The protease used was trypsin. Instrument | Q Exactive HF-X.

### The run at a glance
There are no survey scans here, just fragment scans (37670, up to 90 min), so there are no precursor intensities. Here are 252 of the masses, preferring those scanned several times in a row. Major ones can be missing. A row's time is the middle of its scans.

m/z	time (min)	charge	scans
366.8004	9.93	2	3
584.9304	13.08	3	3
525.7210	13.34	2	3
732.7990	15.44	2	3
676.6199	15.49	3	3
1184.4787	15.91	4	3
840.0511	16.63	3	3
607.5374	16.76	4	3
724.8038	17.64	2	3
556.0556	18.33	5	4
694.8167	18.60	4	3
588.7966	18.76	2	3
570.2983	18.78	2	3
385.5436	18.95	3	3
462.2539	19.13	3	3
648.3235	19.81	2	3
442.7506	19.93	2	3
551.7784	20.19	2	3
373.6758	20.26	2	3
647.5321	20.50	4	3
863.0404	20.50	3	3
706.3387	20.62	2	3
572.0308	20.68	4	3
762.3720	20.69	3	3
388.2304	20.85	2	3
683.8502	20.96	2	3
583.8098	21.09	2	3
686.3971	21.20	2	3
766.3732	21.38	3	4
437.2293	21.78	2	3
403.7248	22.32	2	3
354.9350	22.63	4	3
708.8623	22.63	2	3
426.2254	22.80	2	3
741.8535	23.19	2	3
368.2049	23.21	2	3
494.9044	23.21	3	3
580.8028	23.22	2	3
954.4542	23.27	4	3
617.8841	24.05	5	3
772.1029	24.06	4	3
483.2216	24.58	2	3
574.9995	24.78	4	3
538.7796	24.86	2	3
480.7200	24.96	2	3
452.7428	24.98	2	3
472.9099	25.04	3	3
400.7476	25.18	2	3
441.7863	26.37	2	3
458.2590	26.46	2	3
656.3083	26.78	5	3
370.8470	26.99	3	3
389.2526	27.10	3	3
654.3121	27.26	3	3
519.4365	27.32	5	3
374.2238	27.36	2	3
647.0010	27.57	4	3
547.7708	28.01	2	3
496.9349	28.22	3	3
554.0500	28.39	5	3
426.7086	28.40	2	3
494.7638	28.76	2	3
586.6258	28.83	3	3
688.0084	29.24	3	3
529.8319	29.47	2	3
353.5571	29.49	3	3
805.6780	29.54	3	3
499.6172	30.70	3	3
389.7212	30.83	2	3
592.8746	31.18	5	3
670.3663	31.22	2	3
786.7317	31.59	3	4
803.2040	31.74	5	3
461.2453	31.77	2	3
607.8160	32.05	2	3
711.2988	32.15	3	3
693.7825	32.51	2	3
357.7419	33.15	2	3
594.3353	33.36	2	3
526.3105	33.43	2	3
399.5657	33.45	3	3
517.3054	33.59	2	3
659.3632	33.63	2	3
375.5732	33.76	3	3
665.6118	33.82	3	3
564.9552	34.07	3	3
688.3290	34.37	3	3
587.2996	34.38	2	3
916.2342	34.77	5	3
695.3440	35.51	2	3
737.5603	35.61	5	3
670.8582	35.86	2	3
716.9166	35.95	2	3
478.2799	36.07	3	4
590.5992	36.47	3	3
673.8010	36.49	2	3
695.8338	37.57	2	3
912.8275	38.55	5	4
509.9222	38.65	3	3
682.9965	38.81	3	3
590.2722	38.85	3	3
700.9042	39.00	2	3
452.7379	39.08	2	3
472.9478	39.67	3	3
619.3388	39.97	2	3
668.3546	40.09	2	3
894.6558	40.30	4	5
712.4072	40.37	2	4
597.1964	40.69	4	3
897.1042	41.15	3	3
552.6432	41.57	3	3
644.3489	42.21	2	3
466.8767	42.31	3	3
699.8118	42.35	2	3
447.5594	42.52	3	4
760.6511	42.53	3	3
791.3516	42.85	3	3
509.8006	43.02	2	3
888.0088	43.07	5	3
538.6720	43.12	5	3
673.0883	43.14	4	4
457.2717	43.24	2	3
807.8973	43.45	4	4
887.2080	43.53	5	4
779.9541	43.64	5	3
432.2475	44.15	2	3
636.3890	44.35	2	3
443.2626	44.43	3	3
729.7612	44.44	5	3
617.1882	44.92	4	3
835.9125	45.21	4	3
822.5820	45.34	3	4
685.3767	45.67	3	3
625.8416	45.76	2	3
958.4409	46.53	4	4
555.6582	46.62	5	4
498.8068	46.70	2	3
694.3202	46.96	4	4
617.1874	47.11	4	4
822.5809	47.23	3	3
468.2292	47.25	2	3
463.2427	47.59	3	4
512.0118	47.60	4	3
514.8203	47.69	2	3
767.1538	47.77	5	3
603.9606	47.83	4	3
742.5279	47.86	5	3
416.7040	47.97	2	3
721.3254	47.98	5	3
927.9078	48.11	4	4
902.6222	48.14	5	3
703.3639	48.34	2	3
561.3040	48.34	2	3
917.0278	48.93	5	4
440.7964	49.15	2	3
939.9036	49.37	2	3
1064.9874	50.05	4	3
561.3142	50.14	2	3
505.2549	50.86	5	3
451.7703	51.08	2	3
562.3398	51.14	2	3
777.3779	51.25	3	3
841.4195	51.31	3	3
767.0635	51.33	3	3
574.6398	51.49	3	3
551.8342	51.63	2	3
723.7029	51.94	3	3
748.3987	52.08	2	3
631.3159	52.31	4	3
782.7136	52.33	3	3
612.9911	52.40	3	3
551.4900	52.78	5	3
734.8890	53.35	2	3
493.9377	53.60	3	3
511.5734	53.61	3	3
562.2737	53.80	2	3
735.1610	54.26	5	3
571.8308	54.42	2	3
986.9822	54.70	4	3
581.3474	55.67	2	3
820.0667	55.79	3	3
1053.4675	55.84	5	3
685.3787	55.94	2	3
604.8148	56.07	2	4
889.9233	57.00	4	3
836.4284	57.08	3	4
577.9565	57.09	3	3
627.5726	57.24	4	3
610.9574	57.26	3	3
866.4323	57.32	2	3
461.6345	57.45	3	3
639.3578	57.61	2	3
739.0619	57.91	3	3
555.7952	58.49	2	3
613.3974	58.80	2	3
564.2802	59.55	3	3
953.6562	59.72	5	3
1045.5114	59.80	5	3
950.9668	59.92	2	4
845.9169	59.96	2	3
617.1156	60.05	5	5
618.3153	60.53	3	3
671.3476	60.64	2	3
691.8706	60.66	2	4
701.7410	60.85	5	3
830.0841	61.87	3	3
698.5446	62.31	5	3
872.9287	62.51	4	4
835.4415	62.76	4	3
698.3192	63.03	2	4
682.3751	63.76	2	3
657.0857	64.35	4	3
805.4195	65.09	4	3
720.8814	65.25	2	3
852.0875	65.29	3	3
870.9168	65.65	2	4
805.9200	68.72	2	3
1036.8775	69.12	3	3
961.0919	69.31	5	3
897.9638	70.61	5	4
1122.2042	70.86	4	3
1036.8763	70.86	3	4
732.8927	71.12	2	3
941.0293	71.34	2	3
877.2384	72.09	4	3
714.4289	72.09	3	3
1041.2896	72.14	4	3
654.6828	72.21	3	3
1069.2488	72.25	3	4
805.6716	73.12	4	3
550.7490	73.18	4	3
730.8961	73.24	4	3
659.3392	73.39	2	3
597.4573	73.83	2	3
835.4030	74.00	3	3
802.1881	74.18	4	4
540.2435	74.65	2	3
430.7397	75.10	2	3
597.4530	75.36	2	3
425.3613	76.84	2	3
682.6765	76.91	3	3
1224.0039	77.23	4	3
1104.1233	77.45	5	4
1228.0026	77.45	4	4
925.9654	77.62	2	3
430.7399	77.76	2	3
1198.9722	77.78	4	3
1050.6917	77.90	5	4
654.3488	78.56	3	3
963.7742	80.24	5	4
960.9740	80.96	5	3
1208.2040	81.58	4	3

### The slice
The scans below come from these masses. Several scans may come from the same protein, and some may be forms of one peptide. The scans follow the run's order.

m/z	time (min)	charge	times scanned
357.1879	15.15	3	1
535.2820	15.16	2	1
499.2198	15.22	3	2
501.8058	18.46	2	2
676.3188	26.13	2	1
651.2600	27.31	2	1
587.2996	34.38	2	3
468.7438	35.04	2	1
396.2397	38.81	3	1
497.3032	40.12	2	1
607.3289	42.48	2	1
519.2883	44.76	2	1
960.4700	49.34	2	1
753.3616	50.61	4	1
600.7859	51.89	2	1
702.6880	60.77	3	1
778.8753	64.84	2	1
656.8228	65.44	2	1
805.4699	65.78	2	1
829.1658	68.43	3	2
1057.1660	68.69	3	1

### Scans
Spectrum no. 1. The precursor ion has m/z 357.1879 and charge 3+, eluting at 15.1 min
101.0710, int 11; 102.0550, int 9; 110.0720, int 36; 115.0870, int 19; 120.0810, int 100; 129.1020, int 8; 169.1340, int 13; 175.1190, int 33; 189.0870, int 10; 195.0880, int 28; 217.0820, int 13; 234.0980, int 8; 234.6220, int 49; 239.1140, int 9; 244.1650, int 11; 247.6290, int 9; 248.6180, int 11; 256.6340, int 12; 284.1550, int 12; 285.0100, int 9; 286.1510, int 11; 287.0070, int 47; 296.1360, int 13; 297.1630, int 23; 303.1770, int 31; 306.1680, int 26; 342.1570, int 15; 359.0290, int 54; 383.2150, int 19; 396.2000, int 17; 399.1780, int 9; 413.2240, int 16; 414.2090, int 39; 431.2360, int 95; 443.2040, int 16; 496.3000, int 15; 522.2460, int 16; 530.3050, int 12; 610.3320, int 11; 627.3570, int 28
Leading candidate: FGHTPVQQR
How sure: confident
Other possibilities: none in contention
Assigned peaks:
- 101.0710: imm(Q)
- 110.0720: imm(H)
- 120.0810: imm(F)
- 175.1190: y1
- 195.0880: internal-GH
- 239.1140: internal-HT
- 286.1510: y2-NH3
- 296.1360: internal-GHT
- 303.1770: y2
- 342.1570: b3
- 413.2240: y3-H2O
- 414.2090: y3-NH3
- 431.2360: y3
- 443.2040: b4
- 522.2460: b5-H2O
- 530.3050: y4
- 610.3320: y5-NH3
- 627.3570: y5

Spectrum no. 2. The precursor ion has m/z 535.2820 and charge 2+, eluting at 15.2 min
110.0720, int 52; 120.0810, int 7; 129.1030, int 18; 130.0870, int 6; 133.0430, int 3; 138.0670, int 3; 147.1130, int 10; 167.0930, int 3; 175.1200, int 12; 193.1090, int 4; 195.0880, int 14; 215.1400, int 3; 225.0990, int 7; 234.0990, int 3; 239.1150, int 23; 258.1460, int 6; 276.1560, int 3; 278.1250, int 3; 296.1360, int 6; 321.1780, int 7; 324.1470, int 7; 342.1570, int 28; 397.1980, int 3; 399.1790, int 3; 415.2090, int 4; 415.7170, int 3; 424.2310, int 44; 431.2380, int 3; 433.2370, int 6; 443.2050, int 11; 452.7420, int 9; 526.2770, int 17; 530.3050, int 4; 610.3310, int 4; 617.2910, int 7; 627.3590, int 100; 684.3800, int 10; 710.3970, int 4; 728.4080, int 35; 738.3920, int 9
The same neutral mass as scan 1, in a different charge state and at about the same time. The peaks in common include that scan's b3, b4, y1, y3, y4 and y5.
Leading candidate: FGHTPVQQR
How sure: confident
Other possibilities: none in contention
Assigned peaks:
- 110.0720: imm(H)
- 120.0810: imm(F)
- 167.0930: internal-GH-CO
- 175.1200: y1
- 195.0880: internal-GH
- 239.1150: internal-HT
- 278.1250: internal-GHT-H2O
- 296.1360: internal-GHT
- 324.1470: b3-H2O
- 342.1570: b3
- 415.2090: a4
- 424.2310: y7-H2O²⁺
- 431.2380: y3
- 433.2370: y7²⁺
- 443.2050: b4
- 452.7420: y8-H2O²⁺
- 526.2770: precursor-H2O²⁺
- 530.3050: y4
- 610.3310: y5-NH3
- 627.3590: y5
- 710.3970: y6-H2O
- 728.4080: y6

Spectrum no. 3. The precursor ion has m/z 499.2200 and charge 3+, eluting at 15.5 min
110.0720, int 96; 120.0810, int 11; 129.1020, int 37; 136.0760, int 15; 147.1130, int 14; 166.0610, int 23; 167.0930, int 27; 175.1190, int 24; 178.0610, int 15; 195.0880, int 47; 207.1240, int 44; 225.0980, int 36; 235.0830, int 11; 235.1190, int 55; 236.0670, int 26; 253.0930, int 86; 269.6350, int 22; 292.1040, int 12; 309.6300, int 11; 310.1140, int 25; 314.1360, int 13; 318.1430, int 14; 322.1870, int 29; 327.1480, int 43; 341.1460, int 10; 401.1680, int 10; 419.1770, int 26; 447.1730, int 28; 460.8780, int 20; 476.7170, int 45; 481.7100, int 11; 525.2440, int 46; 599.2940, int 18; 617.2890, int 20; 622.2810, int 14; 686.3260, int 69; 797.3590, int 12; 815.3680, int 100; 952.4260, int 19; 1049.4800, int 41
Leading candidate: DHGHPHESYNFR
How sure: confident
Other possibilities: none in contention
Assigned peaks:
- 110.0720: imm(H)
- 120.0810: imm(F)
- 136.0760: imm(Y)
- 167.0930: internal-HG-CO
- 175.1190: y1
- 195.0880: internal-HG
- 207.1240: internal-HP-CO
- 225.0980: a2
- 235.0830: b2-H2O
- 235.1190: internal-HP
- 253.0930: b2
- 292.1040: b3-H2O
- 310.1140: b3
- 322.1870: y2
- 341.1460: b6²⁺
- 419.1770: a4
- 447.1730: b4
- 460.8780: y11³⁺
- 476.7170: y7²⁺
- 525.2440: y8²⁺
- 599.2940: y4
- 622.2810: y10²⁺
- 686.3260: y5
- 797.3590: y6-H2O
- 815.3680: y6
- 952.4260: y7
- 1049.4800: y8

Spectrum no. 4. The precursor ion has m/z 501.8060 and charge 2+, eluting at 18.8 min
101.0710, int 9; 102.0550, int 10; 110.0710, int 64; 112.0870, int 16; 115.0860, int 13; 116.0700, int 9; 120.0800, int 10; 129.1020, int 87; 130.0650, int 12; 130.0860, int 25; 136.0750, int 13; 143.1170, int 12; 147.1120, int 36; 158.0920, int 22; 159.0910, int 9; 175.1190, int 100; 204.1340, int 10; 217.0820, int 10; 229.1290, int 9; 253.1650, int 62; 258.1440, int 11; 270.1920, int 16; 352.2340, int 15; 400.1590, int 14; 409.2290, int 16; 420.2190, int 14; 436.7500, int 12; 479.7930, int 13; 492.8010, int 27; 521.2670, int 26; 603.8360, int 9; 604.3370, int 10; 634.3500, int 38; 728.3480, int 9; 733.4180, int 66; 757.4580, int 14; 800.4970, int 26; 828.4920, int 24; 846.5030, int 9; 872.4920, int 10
Leading candidate: RIIVTSWK
How sure: probable
Other possibilities: none in contention
Assigned peaks:
- 112.0870: imm(R-NH3)
- 129.1020: y1-H2O
- 130.0860: y1-NH3
- 147.1120: y1
- 159.0910: imm(W)
- 253.1650: b2-NH3
- 270.1920: b2
- 420.2190: y3
- 492.8010: precursor-H2O²⁺
- 521.2670: y4
- 733.4180: y6
- 828.4920: y7-H2O
- 846.5030: y7

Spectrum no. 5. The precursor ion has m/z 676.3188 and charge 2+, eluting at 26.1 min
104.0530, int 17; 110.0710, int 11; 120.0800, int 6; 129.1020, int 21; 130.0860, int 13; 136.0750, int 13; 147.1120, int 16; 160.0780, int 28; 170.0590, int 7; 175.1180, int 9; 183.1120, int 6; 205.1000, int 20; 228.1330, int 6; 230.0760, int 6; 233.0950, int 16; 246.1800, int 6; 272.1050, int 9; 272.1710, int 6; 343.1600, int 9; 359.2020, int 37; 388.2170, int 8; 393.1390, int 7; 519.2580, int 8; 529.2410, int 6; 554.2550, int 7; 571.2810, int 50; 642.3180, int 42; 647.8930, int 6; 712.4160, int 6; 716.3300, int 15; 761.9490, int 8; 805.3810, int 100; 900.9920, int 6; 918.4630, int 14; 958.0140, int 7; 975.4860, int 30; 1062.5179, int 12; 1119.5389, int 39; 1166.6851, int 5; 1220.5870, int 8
Leading candidate: MTGSGIYAPDSPR
How sure: confident
Other possibilities: none in contention
Assigned peaks:
- 104.0530: imm(M)
- 136.0750: imm(Y)
- 175.1180: y1
- 205.1000: a2
- 233.0950: b2
- 272.1050: b3-H2O
- 272.1710: y2
- 359.2020: y3
- 529.2410: b6-H2O
- 554.2550: y5-NH3
- 571.2810: y5
- 642.3180: y6
- 805.3810: y7
- 918.4630: y8
- 975.4860: y9
- 1062.5179: y10
- 1119.5389: y11
- 1220.5870: y12

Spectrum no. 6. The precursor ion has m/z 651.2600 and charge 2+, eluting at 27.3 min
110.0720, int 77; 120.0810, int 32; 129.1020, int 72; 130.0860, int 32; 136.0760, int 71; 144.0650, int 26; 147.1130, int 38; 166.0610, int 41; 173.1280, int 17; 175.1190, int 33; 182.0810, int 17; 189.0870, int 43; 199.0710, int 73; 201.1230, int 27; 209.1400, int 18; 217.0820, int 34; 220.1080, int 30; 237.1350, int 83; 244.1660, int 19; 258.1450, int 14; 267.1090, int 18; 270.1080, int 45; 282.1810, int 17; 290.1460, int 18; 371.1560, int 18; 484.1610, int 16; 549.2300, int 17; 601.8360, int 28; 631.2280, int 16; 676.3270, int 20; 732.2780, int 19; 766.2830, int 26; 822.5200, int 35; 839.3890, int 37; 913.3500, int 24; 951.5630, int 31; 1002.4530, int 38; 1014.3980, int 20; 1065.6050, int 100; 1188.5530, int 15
Leading candidate: DTATFGC[Carbamidomethyl]HETY
How sure: confident
Other possibilities: none in contention
Assigned peaks:
- 110.0720: imm(H)
- 120.0810: imm(F)
- 136.0760: imm(Y)
- 182.0810: y1
- 189.0870: a2
- 199.0710: b2-H2O
- 217.0820: b2
- 270.1080: b3-H2O
- 371.1560: b4-H2O
- 484.1610: internal-GC[Carbamidomethyl]HE
- 549.2300: y4
- 766.2830: y6
- 913.3500: y7
- 1014.3980: y8

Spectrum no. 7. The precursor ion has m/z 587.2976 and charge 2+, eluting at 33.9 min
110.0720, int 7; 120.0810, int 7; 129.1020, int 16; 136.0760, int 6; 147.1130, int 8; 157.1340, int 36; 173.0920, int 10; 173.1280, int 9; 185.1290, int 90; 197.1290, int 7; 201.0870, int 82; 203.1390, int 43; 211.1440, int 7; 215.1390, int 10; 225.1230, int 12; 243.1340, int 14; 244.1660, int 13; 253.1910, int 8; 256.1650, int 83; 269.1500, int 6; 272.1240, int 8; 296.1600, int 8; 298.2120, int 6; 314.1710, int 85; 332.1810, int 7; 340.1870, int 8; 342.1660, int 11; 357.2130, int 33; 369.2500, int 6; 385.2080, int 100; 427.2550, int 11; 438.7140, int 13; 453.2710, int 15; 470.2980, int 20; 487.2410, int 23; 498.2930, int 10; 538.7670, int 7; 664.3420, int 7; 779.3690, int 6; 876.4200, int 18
Leading candidate: PPEKGEEYPK
How sure: possible
Other possibilities: none in contention
Assigned peaks:
- 129.1020: y1-H2O
- 136.0760: imm(Y)
- 147.1130: y1
- 244.1660: y2
- 296.1600: a3
- 538.7670: y9²⁺

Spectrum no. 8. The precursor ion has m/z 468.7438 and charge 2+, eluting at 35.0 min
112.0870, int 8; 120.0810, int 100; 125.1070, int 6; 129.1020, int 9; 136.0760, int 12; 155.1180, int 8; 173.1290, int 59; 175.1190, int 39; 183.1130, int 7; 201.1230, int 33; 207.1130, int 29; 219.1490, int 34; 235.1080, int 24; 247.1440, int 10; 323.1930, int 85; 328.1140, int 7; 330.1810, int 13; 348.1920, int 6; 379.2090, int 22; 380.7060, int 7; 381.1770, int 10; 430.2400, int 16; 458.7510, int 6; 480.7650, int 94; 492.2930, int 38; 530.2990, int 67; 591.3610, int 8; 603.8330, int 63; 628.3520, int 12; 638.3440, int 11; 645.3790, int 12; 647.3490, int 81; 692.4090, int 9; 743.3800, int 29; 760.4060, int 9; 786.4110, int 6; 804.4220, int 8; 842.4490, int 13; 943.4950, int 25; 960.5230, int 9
Leading candidate: EDTVLGFR
How sure: confident
Other possibilities: none in contention
Assigned peaks:
- 112.0870: imm(R-NH3)
- 120.0810: imm(F)
- 175.1190: y1
- 328.1140: b3-H2O
- 379.2090: y3
- 492.2930: y4
- 591.3610: y5
- 692.4090: y6
Probable second peptide in the scan: LSFVTVDSNLRR, 3+, precursor 469.60. Ions: b2 201.1230, b3 348.1920, y5 645.3790, y6 760.4060, y8 960.5230

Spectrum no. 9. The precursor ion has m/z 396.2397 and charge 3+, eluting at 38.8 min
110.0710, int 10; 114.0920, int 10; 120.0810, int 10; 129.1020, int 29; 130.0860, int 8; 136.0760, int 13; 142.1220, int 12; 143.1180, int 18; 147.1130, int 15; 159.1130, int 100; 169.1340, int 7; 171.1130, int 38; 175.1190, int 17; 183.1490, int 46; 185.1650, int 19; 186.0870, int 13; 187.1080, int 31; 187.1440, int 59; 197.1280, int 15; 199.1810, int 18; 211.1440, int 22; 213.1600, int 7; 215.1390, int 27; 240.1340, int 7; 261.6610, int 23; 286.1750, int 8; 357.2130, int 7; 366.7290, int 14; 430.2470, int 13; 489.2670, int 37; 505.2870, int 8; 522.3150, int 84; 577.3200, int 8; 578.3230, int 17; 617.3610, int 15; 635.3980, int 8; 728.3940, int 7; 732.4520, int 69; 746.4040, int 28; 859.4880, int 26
Leading candidate: LTIIEKPTGSK
How sure: confident
Other possibilities: none in contention
Assigned peaks:
- 129.1020: y1-H2O
- 130.0860: y1-NH3
- 147.1130: y1
- 187.1440: a2
- 197.1280: b2-H2O
- 215.1390: b2
- 430.2470: y8²⁺
- 489.2670: y5
- 617.3610: y6
- 728.3940: y7-H2O
- 746.4040: y7
- 859.4880: y8

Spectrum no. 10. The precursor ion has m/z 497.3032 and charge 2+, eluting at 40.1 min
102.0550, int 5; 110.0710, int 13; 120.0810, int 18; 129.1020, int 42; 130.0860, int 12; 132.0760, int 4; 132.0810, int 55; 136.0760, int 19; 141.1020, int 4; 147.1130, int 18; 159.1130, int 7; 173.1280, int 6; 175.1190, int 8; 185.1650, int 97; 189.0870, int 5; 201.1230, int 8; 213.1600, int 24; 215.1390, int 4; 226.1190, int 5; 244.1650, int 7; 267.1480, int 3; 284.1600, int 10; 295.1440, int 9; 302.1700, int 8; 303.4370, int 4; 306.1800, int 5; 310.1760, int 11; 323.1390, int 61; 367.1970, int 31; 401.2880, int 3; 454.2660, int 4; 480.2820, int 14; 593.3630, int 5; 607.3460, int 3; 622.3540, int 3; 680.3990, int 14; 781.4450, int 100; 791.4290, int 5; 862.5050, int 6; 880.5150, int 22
Leading candidate: IVTSLLGYK
How sure: confident
Other possibilities: none in contention
Assigned peaks:
- 129.1020: y1-H2O
- 130.0860: y1-NH3
- 136.0760: imm(Y)
- 147.1130: y1
- 173.1280: internal-VT-CO
- 185.1650: a2
- 189.0870: internal-TS
- 201.1230: internal-VT
- 213.1600: b2
- 284.1600: internal-TSL-H2O
- 302.1700: internal-TSL
- 310.1760: y2
- 367.1970: y3
- 480.2820: y4
- 593.3630: y5
- 680.3990: y6
- 781.4450: y7
- 862.5050: y8-H2O
- 880.5150: y8

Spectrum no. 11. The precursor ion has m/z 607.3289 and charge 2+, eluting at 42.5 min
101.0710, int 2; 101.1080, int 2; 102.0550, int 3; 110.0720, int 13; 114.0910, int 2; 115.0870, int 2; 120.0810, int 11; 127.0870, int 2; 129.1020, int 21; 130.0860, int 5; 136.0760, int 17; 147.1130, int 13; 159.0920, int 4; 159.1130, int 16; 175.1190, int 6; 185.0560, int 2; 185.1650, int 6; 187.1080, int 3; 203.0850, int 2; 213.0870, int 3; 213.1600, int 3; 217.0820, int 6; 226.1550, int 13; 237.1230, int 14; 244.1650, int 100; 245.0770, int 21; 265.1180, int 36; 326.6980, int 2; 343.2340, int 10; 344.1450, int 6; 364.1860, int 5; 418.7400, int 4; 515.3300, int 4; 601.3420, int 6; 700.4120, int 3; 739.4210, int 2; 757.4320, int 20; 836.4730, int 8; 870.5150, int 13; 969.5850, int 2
Leading candidate: DEVLGVNIQAR
How sure: confident
Other possibilities: none in contention
Assigned peaks:
- 101.0710: imm(Q)
- 102.0550: imm(E)
- 175.1190: y1
- 217.0820: a2
- 245.0770: b2
- 344.1450: b3
- 601.3420: y5
- 700.4120: y6
- 757.4320: y7
- 870.5150: y8
- 969.5850: y9

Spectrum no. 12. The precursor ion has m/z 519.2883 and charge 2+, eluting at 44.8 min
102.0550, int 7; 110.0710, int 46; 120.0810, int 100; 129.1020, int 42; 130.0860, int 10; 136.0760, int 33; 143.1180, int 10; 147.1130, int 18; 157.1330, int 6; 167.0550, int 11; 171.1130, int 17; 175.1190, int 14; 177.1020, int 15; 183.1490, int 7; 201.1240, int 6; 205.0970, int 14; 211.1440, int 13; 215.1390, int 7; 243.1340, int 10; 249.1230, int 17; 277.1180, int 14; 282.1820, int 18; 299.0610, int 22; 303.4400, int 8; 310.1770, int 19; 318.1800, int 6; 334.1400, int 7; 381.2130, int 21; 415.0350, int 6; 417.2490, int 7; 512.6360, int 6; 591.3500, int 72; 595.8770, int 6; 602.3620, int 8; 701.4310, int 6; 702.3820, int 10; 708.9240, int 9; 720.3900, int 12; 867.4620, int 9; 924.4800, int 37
Leading candidate: LGFEPLAYK
How sure: confident
Other possibilities: none in contention
Assigned peaks:
- 102.0550: imm(E)
- 120.0810: imm(F)
- 129.1020: y1-H2O
- 130.0860: y1-NH3
- 136.0760: imm(Y)
- 143.1180: a2
- 147.1130: y1
- 171.1130: b2
- 177.1020: internal-GF-CO
- 183.1490: internal-PL-CO
- 205.0970: internal-GF
- 211.1440: internal-PL
- 249.1230: internal-FE-CO
- 277.1180: internal-FE
- 282.1820: internal-PLA
- 310.1770: y2
- 318.1800: b3
- 334.1400: internal-GFE
- 381.2130: y3
- 591.3500: y5
- 702.3820: y6-H2O
- 720.3900: y6
- 867.4620: y7
- 924.4800: y8

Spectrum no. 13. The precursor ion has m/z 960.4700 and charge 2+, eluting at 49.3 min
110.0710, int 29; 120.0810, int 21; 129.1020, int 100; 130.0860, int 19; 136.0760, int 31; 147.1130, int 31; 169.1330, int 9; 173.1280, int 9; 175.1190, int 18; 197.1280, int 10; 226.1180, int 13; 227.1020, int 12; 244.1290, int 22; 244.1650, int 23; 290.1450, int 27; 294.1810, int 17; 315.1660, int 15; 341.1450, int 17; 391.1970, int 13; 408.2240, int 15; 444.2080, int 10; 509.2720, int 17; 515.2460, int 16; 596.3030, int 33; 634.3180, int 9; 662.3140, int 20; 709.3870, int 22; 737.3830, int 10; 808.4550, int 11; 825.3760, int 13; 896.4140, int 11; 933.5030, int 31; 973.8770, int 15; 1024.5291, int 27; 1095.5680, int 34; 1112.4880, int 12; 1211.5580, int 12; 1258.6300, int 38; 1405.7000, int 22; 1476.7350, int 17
Leading candidate: KDAEAFYASEVLSTNFK
How sure: confident
Other possibilities: none in contention
Assigned peaks:
- 120.0810: imm(F)
- 129.1020: y1-H2O
- 130.0860: y1-NH3
- 136.0760: imm(Y)
- 147.1130: y1
- 226.1180: b2-H2O
- 227.1020: b2-NH3
- 244.1290: b2
- 294.1810: y2
- 315.1660: b3
- 391.1970: y3-NH3
- 408.2240: y3
- 444.2080: b4
- 509.2720: y4
- 515.2460: b5
- 596.3030: y5
- 634.3180: a6
- 662.3140: b6
- 709.3870: y6
- 808.4550: y7
- 825.3760: b7
- 896.4140: b8
- 1024.5291: y9
- 1095.5680: y10
- 1112.4880: b10
- 1211.5580: b11
- 1258.6300: y11
- 1405.7000: y12
- 1476.7350: y13

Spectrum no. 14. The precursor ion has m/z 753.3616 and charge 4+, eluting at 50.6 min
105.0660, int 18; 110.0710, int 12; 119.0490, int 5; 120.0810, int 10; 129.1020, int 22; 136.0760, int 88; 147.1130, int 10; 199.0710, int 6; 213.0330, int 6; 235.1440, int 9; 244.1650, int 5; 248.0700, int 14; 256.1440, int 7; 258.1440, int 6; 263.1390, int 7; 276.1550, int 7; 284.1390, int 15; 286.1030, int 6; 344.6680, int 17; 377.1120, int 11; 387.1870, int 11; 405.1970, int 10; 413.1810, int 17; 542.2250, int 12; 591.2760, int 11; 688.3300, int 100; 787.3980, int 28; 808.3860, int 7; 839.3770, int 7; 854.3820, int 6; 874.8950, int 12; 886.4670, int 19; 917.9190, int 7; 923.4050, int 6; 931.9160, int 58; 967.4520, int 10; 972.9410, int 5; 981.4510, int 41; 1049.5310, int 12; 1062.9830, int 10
Leading candidate: SC[Carbamidomethyl]EINIHGQILHC[Carbamidomethyl]DANVYVVPWEEK
How sure: confident
Other possibilities: none in contention
Assigned peaks:
- 110.0710: imm(H)
- 129.1020: y1-H2O
- 136.0760: imm(Y)
- 147.1130: y1
- 235.1440: internal-VY-CO
- 248.0700: b2
- 256.1440: internal-PW-CO
- 258.1440: y2-H2O
- 263.1390: internal-VY
- 276.1550: y2
- 284.1390: internal-PW
- 344.6680: y5²⁺
- 377.1120: b3
- 387.1870: y3-H2O
- 405.1970: y3
- 413.1810: internal-PWE
- 542.2250: internal-PWEE
- 591.2760: y4
- 688.3300: y5
- 787.3980: y6
- 839.3770: b14²⁺
- 854.3820: b7
- 874.8950: b15²⁺
- 886.4670: y7
- 923.4050: b16-NH3²⁺
- 931.9160: b16²⁺
- 972.9410: b17-NH3²⁺
- 981.4510: b17²⁺
- 1049.5310: y8
- 1062.9830: b18²⁺

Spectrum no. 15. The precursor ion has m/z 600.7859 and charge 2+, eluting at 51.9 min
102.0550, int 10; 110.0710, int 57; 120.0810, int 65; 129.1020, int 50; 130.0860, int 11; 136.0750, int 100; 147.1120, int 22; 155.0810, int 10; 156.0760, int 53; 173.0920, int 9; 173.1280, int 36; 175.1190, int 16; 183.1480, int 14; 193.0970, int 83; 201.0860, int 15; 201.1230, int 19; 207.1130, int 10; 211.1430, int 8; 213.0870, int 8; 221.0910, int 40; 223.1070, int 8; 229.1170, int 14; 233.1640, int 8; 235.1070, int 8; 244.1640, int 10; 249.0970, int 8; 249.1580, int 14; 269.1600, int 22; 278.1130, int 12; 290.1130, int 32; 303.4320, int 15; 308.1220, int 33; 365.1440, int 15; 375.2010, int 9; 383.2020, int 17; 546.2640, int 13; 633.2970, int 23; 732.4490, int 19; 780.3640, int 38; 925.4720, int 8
Leading candidate: GYSLFSYNIH
How sure: confident
Other possibilities: none in contention
Assigned peaks:
- 110.0710: imm(H)
- 120.0810: imm(F)
- 136.0750: imm(Y)
- 156.0760: y1
- 173.1280: internal-SL-CO
- 193.0970: a2
- 201.1230: internal-SL
- 207.1130: internal-FS-CO
- 221.0910: b2
- 235.1070: internal-FS
- 269.1600: y2
- 278.1130: internal-YN
- 290.1130: b3-H2O
- 308.1220: b3
- 365.1440: internal-SYN
- 383.2020: y3
- 546.2640: y4
- 633.2970: y5
- 780.3640: y6

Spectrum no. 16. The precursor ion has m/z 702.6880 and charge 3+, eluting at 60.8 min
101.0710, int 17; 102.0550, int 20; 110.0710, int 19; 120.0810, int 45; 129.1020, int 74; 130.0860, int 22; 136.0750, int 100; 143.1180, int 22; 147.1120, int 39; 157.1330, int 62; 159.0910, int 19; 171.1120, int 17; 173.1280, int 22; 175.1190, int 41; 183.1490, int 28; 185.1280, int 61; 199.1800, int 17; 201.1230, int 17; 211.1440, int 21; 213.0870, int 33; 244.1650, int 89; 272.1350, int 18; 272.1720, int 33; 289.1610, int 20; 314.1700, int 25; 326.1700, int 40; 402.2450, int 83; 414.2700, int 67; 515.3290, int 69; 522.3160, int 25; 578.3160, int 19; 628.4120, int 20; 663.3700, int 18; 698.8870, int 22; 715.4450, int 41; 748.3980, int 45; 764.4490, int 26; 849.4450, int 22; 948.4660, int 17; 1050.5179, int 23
Leading candidate: ALEWLGGIDTGGSTGYNPGLK
How sure: probable
Other possibilities: none in contention
Assigned peaks:
- 102.0550: imm(E)
- 129.1020: y1-H2O
- 130.0860: y1-NH3
- 136.0750: imm(Y)
- 147.1120: y1
- 157.1330: a2
- 159.0910: imm(W)
- 185.1280: b2
- 314.1700: b3
- 414.2700: y4
- 748.3980: y7
- 849.4450: y8
- 1050.5179: y11

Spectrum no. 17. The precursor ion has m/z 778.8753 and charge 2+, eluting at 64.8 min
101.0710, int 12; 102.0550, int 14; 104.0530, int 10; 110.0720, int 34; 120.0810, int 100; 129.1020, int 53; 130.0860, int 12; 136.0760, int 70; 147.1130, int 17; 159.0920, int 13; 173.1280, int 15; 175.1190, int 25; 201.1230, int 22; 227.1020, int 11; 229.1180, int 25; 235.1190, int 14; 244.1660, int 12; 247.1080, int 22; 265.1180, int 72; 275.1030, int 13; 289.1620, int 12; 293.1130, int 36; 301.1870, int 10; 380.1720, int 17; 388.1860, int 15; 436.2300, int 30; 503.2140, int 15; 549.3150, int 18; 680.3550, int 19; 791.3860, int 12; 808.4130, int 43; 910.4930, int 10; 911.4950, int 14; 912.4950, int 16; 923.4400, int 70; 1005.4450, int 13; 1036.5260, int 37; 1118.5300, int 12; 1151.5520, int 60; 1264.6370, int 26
Leading candidate: EYLDIDQMIFNR
How sure: confident
Other possibilities: none in contention
Assigned peaks:
- 101.0710: imm(Q)
- 102.0550: a1
- 104.0530: imm(M)
- 120.0810: imm(F)
- 136.0760: imm(Y)
- 175.1190: y1
- 201.1230: internal-LD-CO
- 229.1180: internal-LD
- 265.1180: a2
- 275.1030: b2-H2O
- 289.1620: y2
- 293.1130: b2
- 388.1860: b3-H2O
- 436.2300: y3
- 503.2140: b4-H2O
- 549.3150: y4
- 680.3550: y5
- 791.3860: y6-NH3
- 808.4130: y6
- 923.4400: y7
- 1036.5260: y8
- 1151.5520: y9
- 1264.6370: y10

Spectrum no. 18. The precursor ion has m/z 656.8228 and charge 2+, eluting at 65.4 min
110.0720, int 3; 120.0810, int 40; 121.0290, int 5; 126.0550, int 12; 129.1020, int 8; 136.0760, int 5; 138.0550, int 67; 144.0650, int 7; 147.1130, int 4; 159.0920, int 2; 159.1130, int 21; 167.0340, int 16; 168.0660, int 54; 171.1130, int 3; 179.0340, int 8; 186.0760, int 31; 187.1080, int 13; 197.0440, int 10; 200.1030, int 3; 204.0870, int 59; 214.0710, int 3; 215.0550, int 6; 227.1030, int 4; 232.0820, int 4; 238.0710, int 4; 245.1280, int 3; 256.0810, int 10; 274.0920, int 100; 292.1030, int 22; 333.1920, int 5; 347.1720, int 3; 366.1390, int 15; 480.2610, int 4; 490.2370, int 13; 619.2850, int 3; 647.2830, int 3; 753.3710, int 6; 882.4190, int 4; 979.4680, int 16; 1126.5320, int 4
Leading candidate: SVFPESWFWK
How sure: confident
Other possibilities: none in contention
Assigned peaks:
- 120.0810: imm(F)
- 129.1020: y1-H2O
- 147.1130: y1
- 159.0920: imm(W)
- 159.1130: a2
- 187.1080: b2
- 333.1920: y2
- 480.2610: y3
- 490.2370: y7²⁺
- 647.2830: internal-PESWF
- 753.3710: y5
- 882.4190: y6
- 979.4680: y7
- 1126.5320: y8

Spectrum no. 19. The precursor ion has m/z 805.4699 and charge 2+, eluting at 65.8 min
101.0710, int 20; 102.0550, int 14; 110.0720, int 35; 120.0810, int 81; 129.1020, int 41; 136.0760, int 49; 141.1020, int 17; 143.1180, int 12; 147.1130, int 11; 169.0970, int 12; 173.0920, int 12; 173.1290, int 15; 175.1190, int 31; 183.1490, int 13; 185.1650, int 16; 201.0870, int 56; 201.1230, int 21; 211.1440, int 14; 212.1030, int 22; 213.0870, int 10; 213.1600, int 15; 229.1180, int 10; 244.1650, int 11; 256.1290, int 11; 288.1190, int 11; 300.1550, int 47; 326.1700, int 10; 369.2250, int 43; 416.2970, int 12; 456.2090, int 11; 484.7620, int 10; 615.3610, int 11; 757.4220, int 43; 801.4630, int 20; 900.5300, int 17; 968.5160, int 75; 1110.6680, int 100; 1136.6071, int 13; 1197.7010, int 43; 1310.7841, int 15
Leading candidate: AEVLSPIVSVFVPPR
How sure: confident
Other possibilities: none in contention
Assigned peaks:
- 102.0550: imm(E)
- 120.0810: imm(F)
- 173.0920: a2
- 173.1290: internal-LS-CO
- 175.1190: y1
- 183.1490: internal-PI-CO
- 185.1650: internal-VL-CO
- 201.0870: b2
- 201.1230: internal-LS
- 211.1440: internal-PI
- 213.1600: internal-VL
- 229.1180: internal-EV
- 300.1550: b3
- 369.2250: y3
- 615.3610: y5
- 801.4630: y7
- 900.5300: y8
- 1110.6680: y10
- 1197.7010: y11
- 1310.7841: y12
Probable second peptide in the scan: APSAEVEMTAYVILAHVTAQPAPNPEDLKR, 4+, precursor 805.42. Ions: b2 169.0970, b3 256.1290, y3 416.2970, b5 456.2090, y6 757.4220, y8 968.5160, y10 1136.6071

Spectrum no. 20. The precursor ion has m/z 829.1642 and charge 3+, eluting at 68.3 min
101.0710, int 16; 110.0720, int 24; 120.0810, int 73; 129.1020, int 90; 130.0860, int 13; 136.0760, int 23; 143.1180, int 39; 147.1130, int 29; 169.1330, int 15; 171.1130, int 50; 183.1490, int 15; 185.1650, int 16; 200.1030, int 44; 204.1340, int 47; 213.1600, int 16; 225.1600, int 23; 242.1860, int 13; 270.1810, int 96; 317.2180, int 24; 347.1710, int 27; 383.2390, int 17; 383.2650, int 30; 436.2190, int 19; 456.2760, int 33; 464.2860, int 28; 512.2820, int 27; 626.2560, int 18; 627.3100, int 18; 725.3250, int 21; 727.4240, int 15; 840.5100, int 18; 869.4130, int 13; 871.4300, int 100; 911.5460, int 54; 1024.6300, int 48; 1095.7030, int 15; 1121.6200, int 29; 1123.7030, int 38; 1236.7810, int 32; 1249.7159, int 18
Leading candidate: VNRPFLIAIVLKDTQSIIFLGK
How sure: confident
Other possibilities: none in contention
Assigned peaks:
- 101.0710: imm(Q)
- 120.0810: imm(F)
- 129.1020: y1-H2O
- 130.0860: y1-NH3
- 147.1130: y1
- 204.1340: y2
- 317.2180: y3
- 456.2760: b8²⁺
- 464.2860: y4
- 727.4240: b6
- 840.5100: b7
- 911.5460: b8
- 1024.6300: b9
- 1095.7030: a10
- 1121.6200: y10
- 1123.7030: b10
- 1236.7810: b11
- 1249.7159: y11

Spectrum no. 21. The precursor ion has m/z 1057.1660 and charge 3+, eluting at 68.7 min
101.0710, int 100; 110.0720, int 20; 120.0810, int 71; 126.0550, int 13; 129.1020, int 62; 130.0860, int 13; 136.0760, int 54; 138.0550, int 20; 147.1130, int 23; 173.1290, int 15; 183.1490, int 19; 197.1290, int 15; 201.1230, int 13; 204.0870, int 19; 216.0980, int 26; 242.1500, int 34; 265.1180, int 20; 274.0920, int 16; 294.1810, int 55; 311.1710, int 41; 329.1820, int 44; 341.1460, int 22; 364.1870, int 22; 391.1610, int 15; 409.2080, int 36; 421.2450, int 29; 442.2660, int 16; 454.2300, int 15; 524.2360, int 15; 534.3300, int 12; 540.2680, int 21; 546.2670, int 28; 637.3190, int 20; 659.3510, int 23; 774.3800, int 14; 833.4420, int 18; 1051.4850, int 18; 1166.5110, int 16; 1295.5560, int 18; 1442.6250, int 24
Leading candidate: LSQLQTYVIQFDQYFEDNYDLHDFK
How sure: confident
Other possibilities: none in contention
Assigned peaks:
- 101.0710: imm(Q)
- 110.0720: imm(H)
- 120.0810: imm(F)
- 129.1020: y1-H2O
- 130.0860: y1-NH3
- 136.0760: imm(Y)
- 147.1130: y1
- 173.1290: a2
- 201.1230: b2
- 216.0980: internal-SQ
- 242.1500: internal-QL
- 265.1180: internal-TY
- 294.1810: y2
- 311.1710: b3-H2O
- 329.1820: b3
- 364.1870: internal-TYV
- 391.1610: internal-QFD
- 409.2080: y3
- 442.2660: b4
- 546.2670: y4
- 659.3510: y5
- 774.3800: y6
- 1051.4850: y8
- 1166.5110: y9
- 1295.5560: y10
- 1442.6250: y11

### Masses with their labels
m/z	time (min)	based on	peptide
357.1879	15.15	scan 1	FGHTPVQQR
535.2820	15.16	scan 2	FGHTPVQQR
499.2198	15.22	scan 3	DHGHPHESYNFR
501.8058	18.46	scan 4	RIIVTSWK
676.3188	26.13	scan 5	MTGSGIYAPDSPR
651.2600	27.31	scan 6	DTATFGC[Carbamidomethyl]HETY
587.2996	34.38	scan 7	PPEKGEEYPK (only a guess)
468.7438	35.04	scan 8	EDTVLGFR
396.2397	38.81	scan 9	LTIIEKPTGSK
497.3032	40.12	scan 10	IVTSLLGYK
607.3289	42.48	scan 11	DEVLGVNIQAR
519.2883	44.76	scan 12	LGFEPLAYK
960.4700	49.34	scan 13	KDAEAFYASEVLSTNFK
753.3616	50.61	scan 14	SC[Carbamidomethyl]EINIHGQILHC[Carbamidomethyl]DANVYVVPWEEK
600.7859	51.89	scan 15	GYSLFSYNIH
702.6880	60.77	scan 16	ALEWLGGIDTGGSTGYNPGLK
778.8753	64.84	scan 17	EYLDIDQMIFNR
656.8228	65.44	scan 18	SVFPESWFWK
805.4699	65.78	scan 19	AEVLSPIVSVFVPPR
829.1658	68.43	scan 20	VNRPFLIAIVLKDTQSIIFLGK
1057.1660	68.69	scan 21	LSQLQTYVIQFDQYFEDNYDLHDFK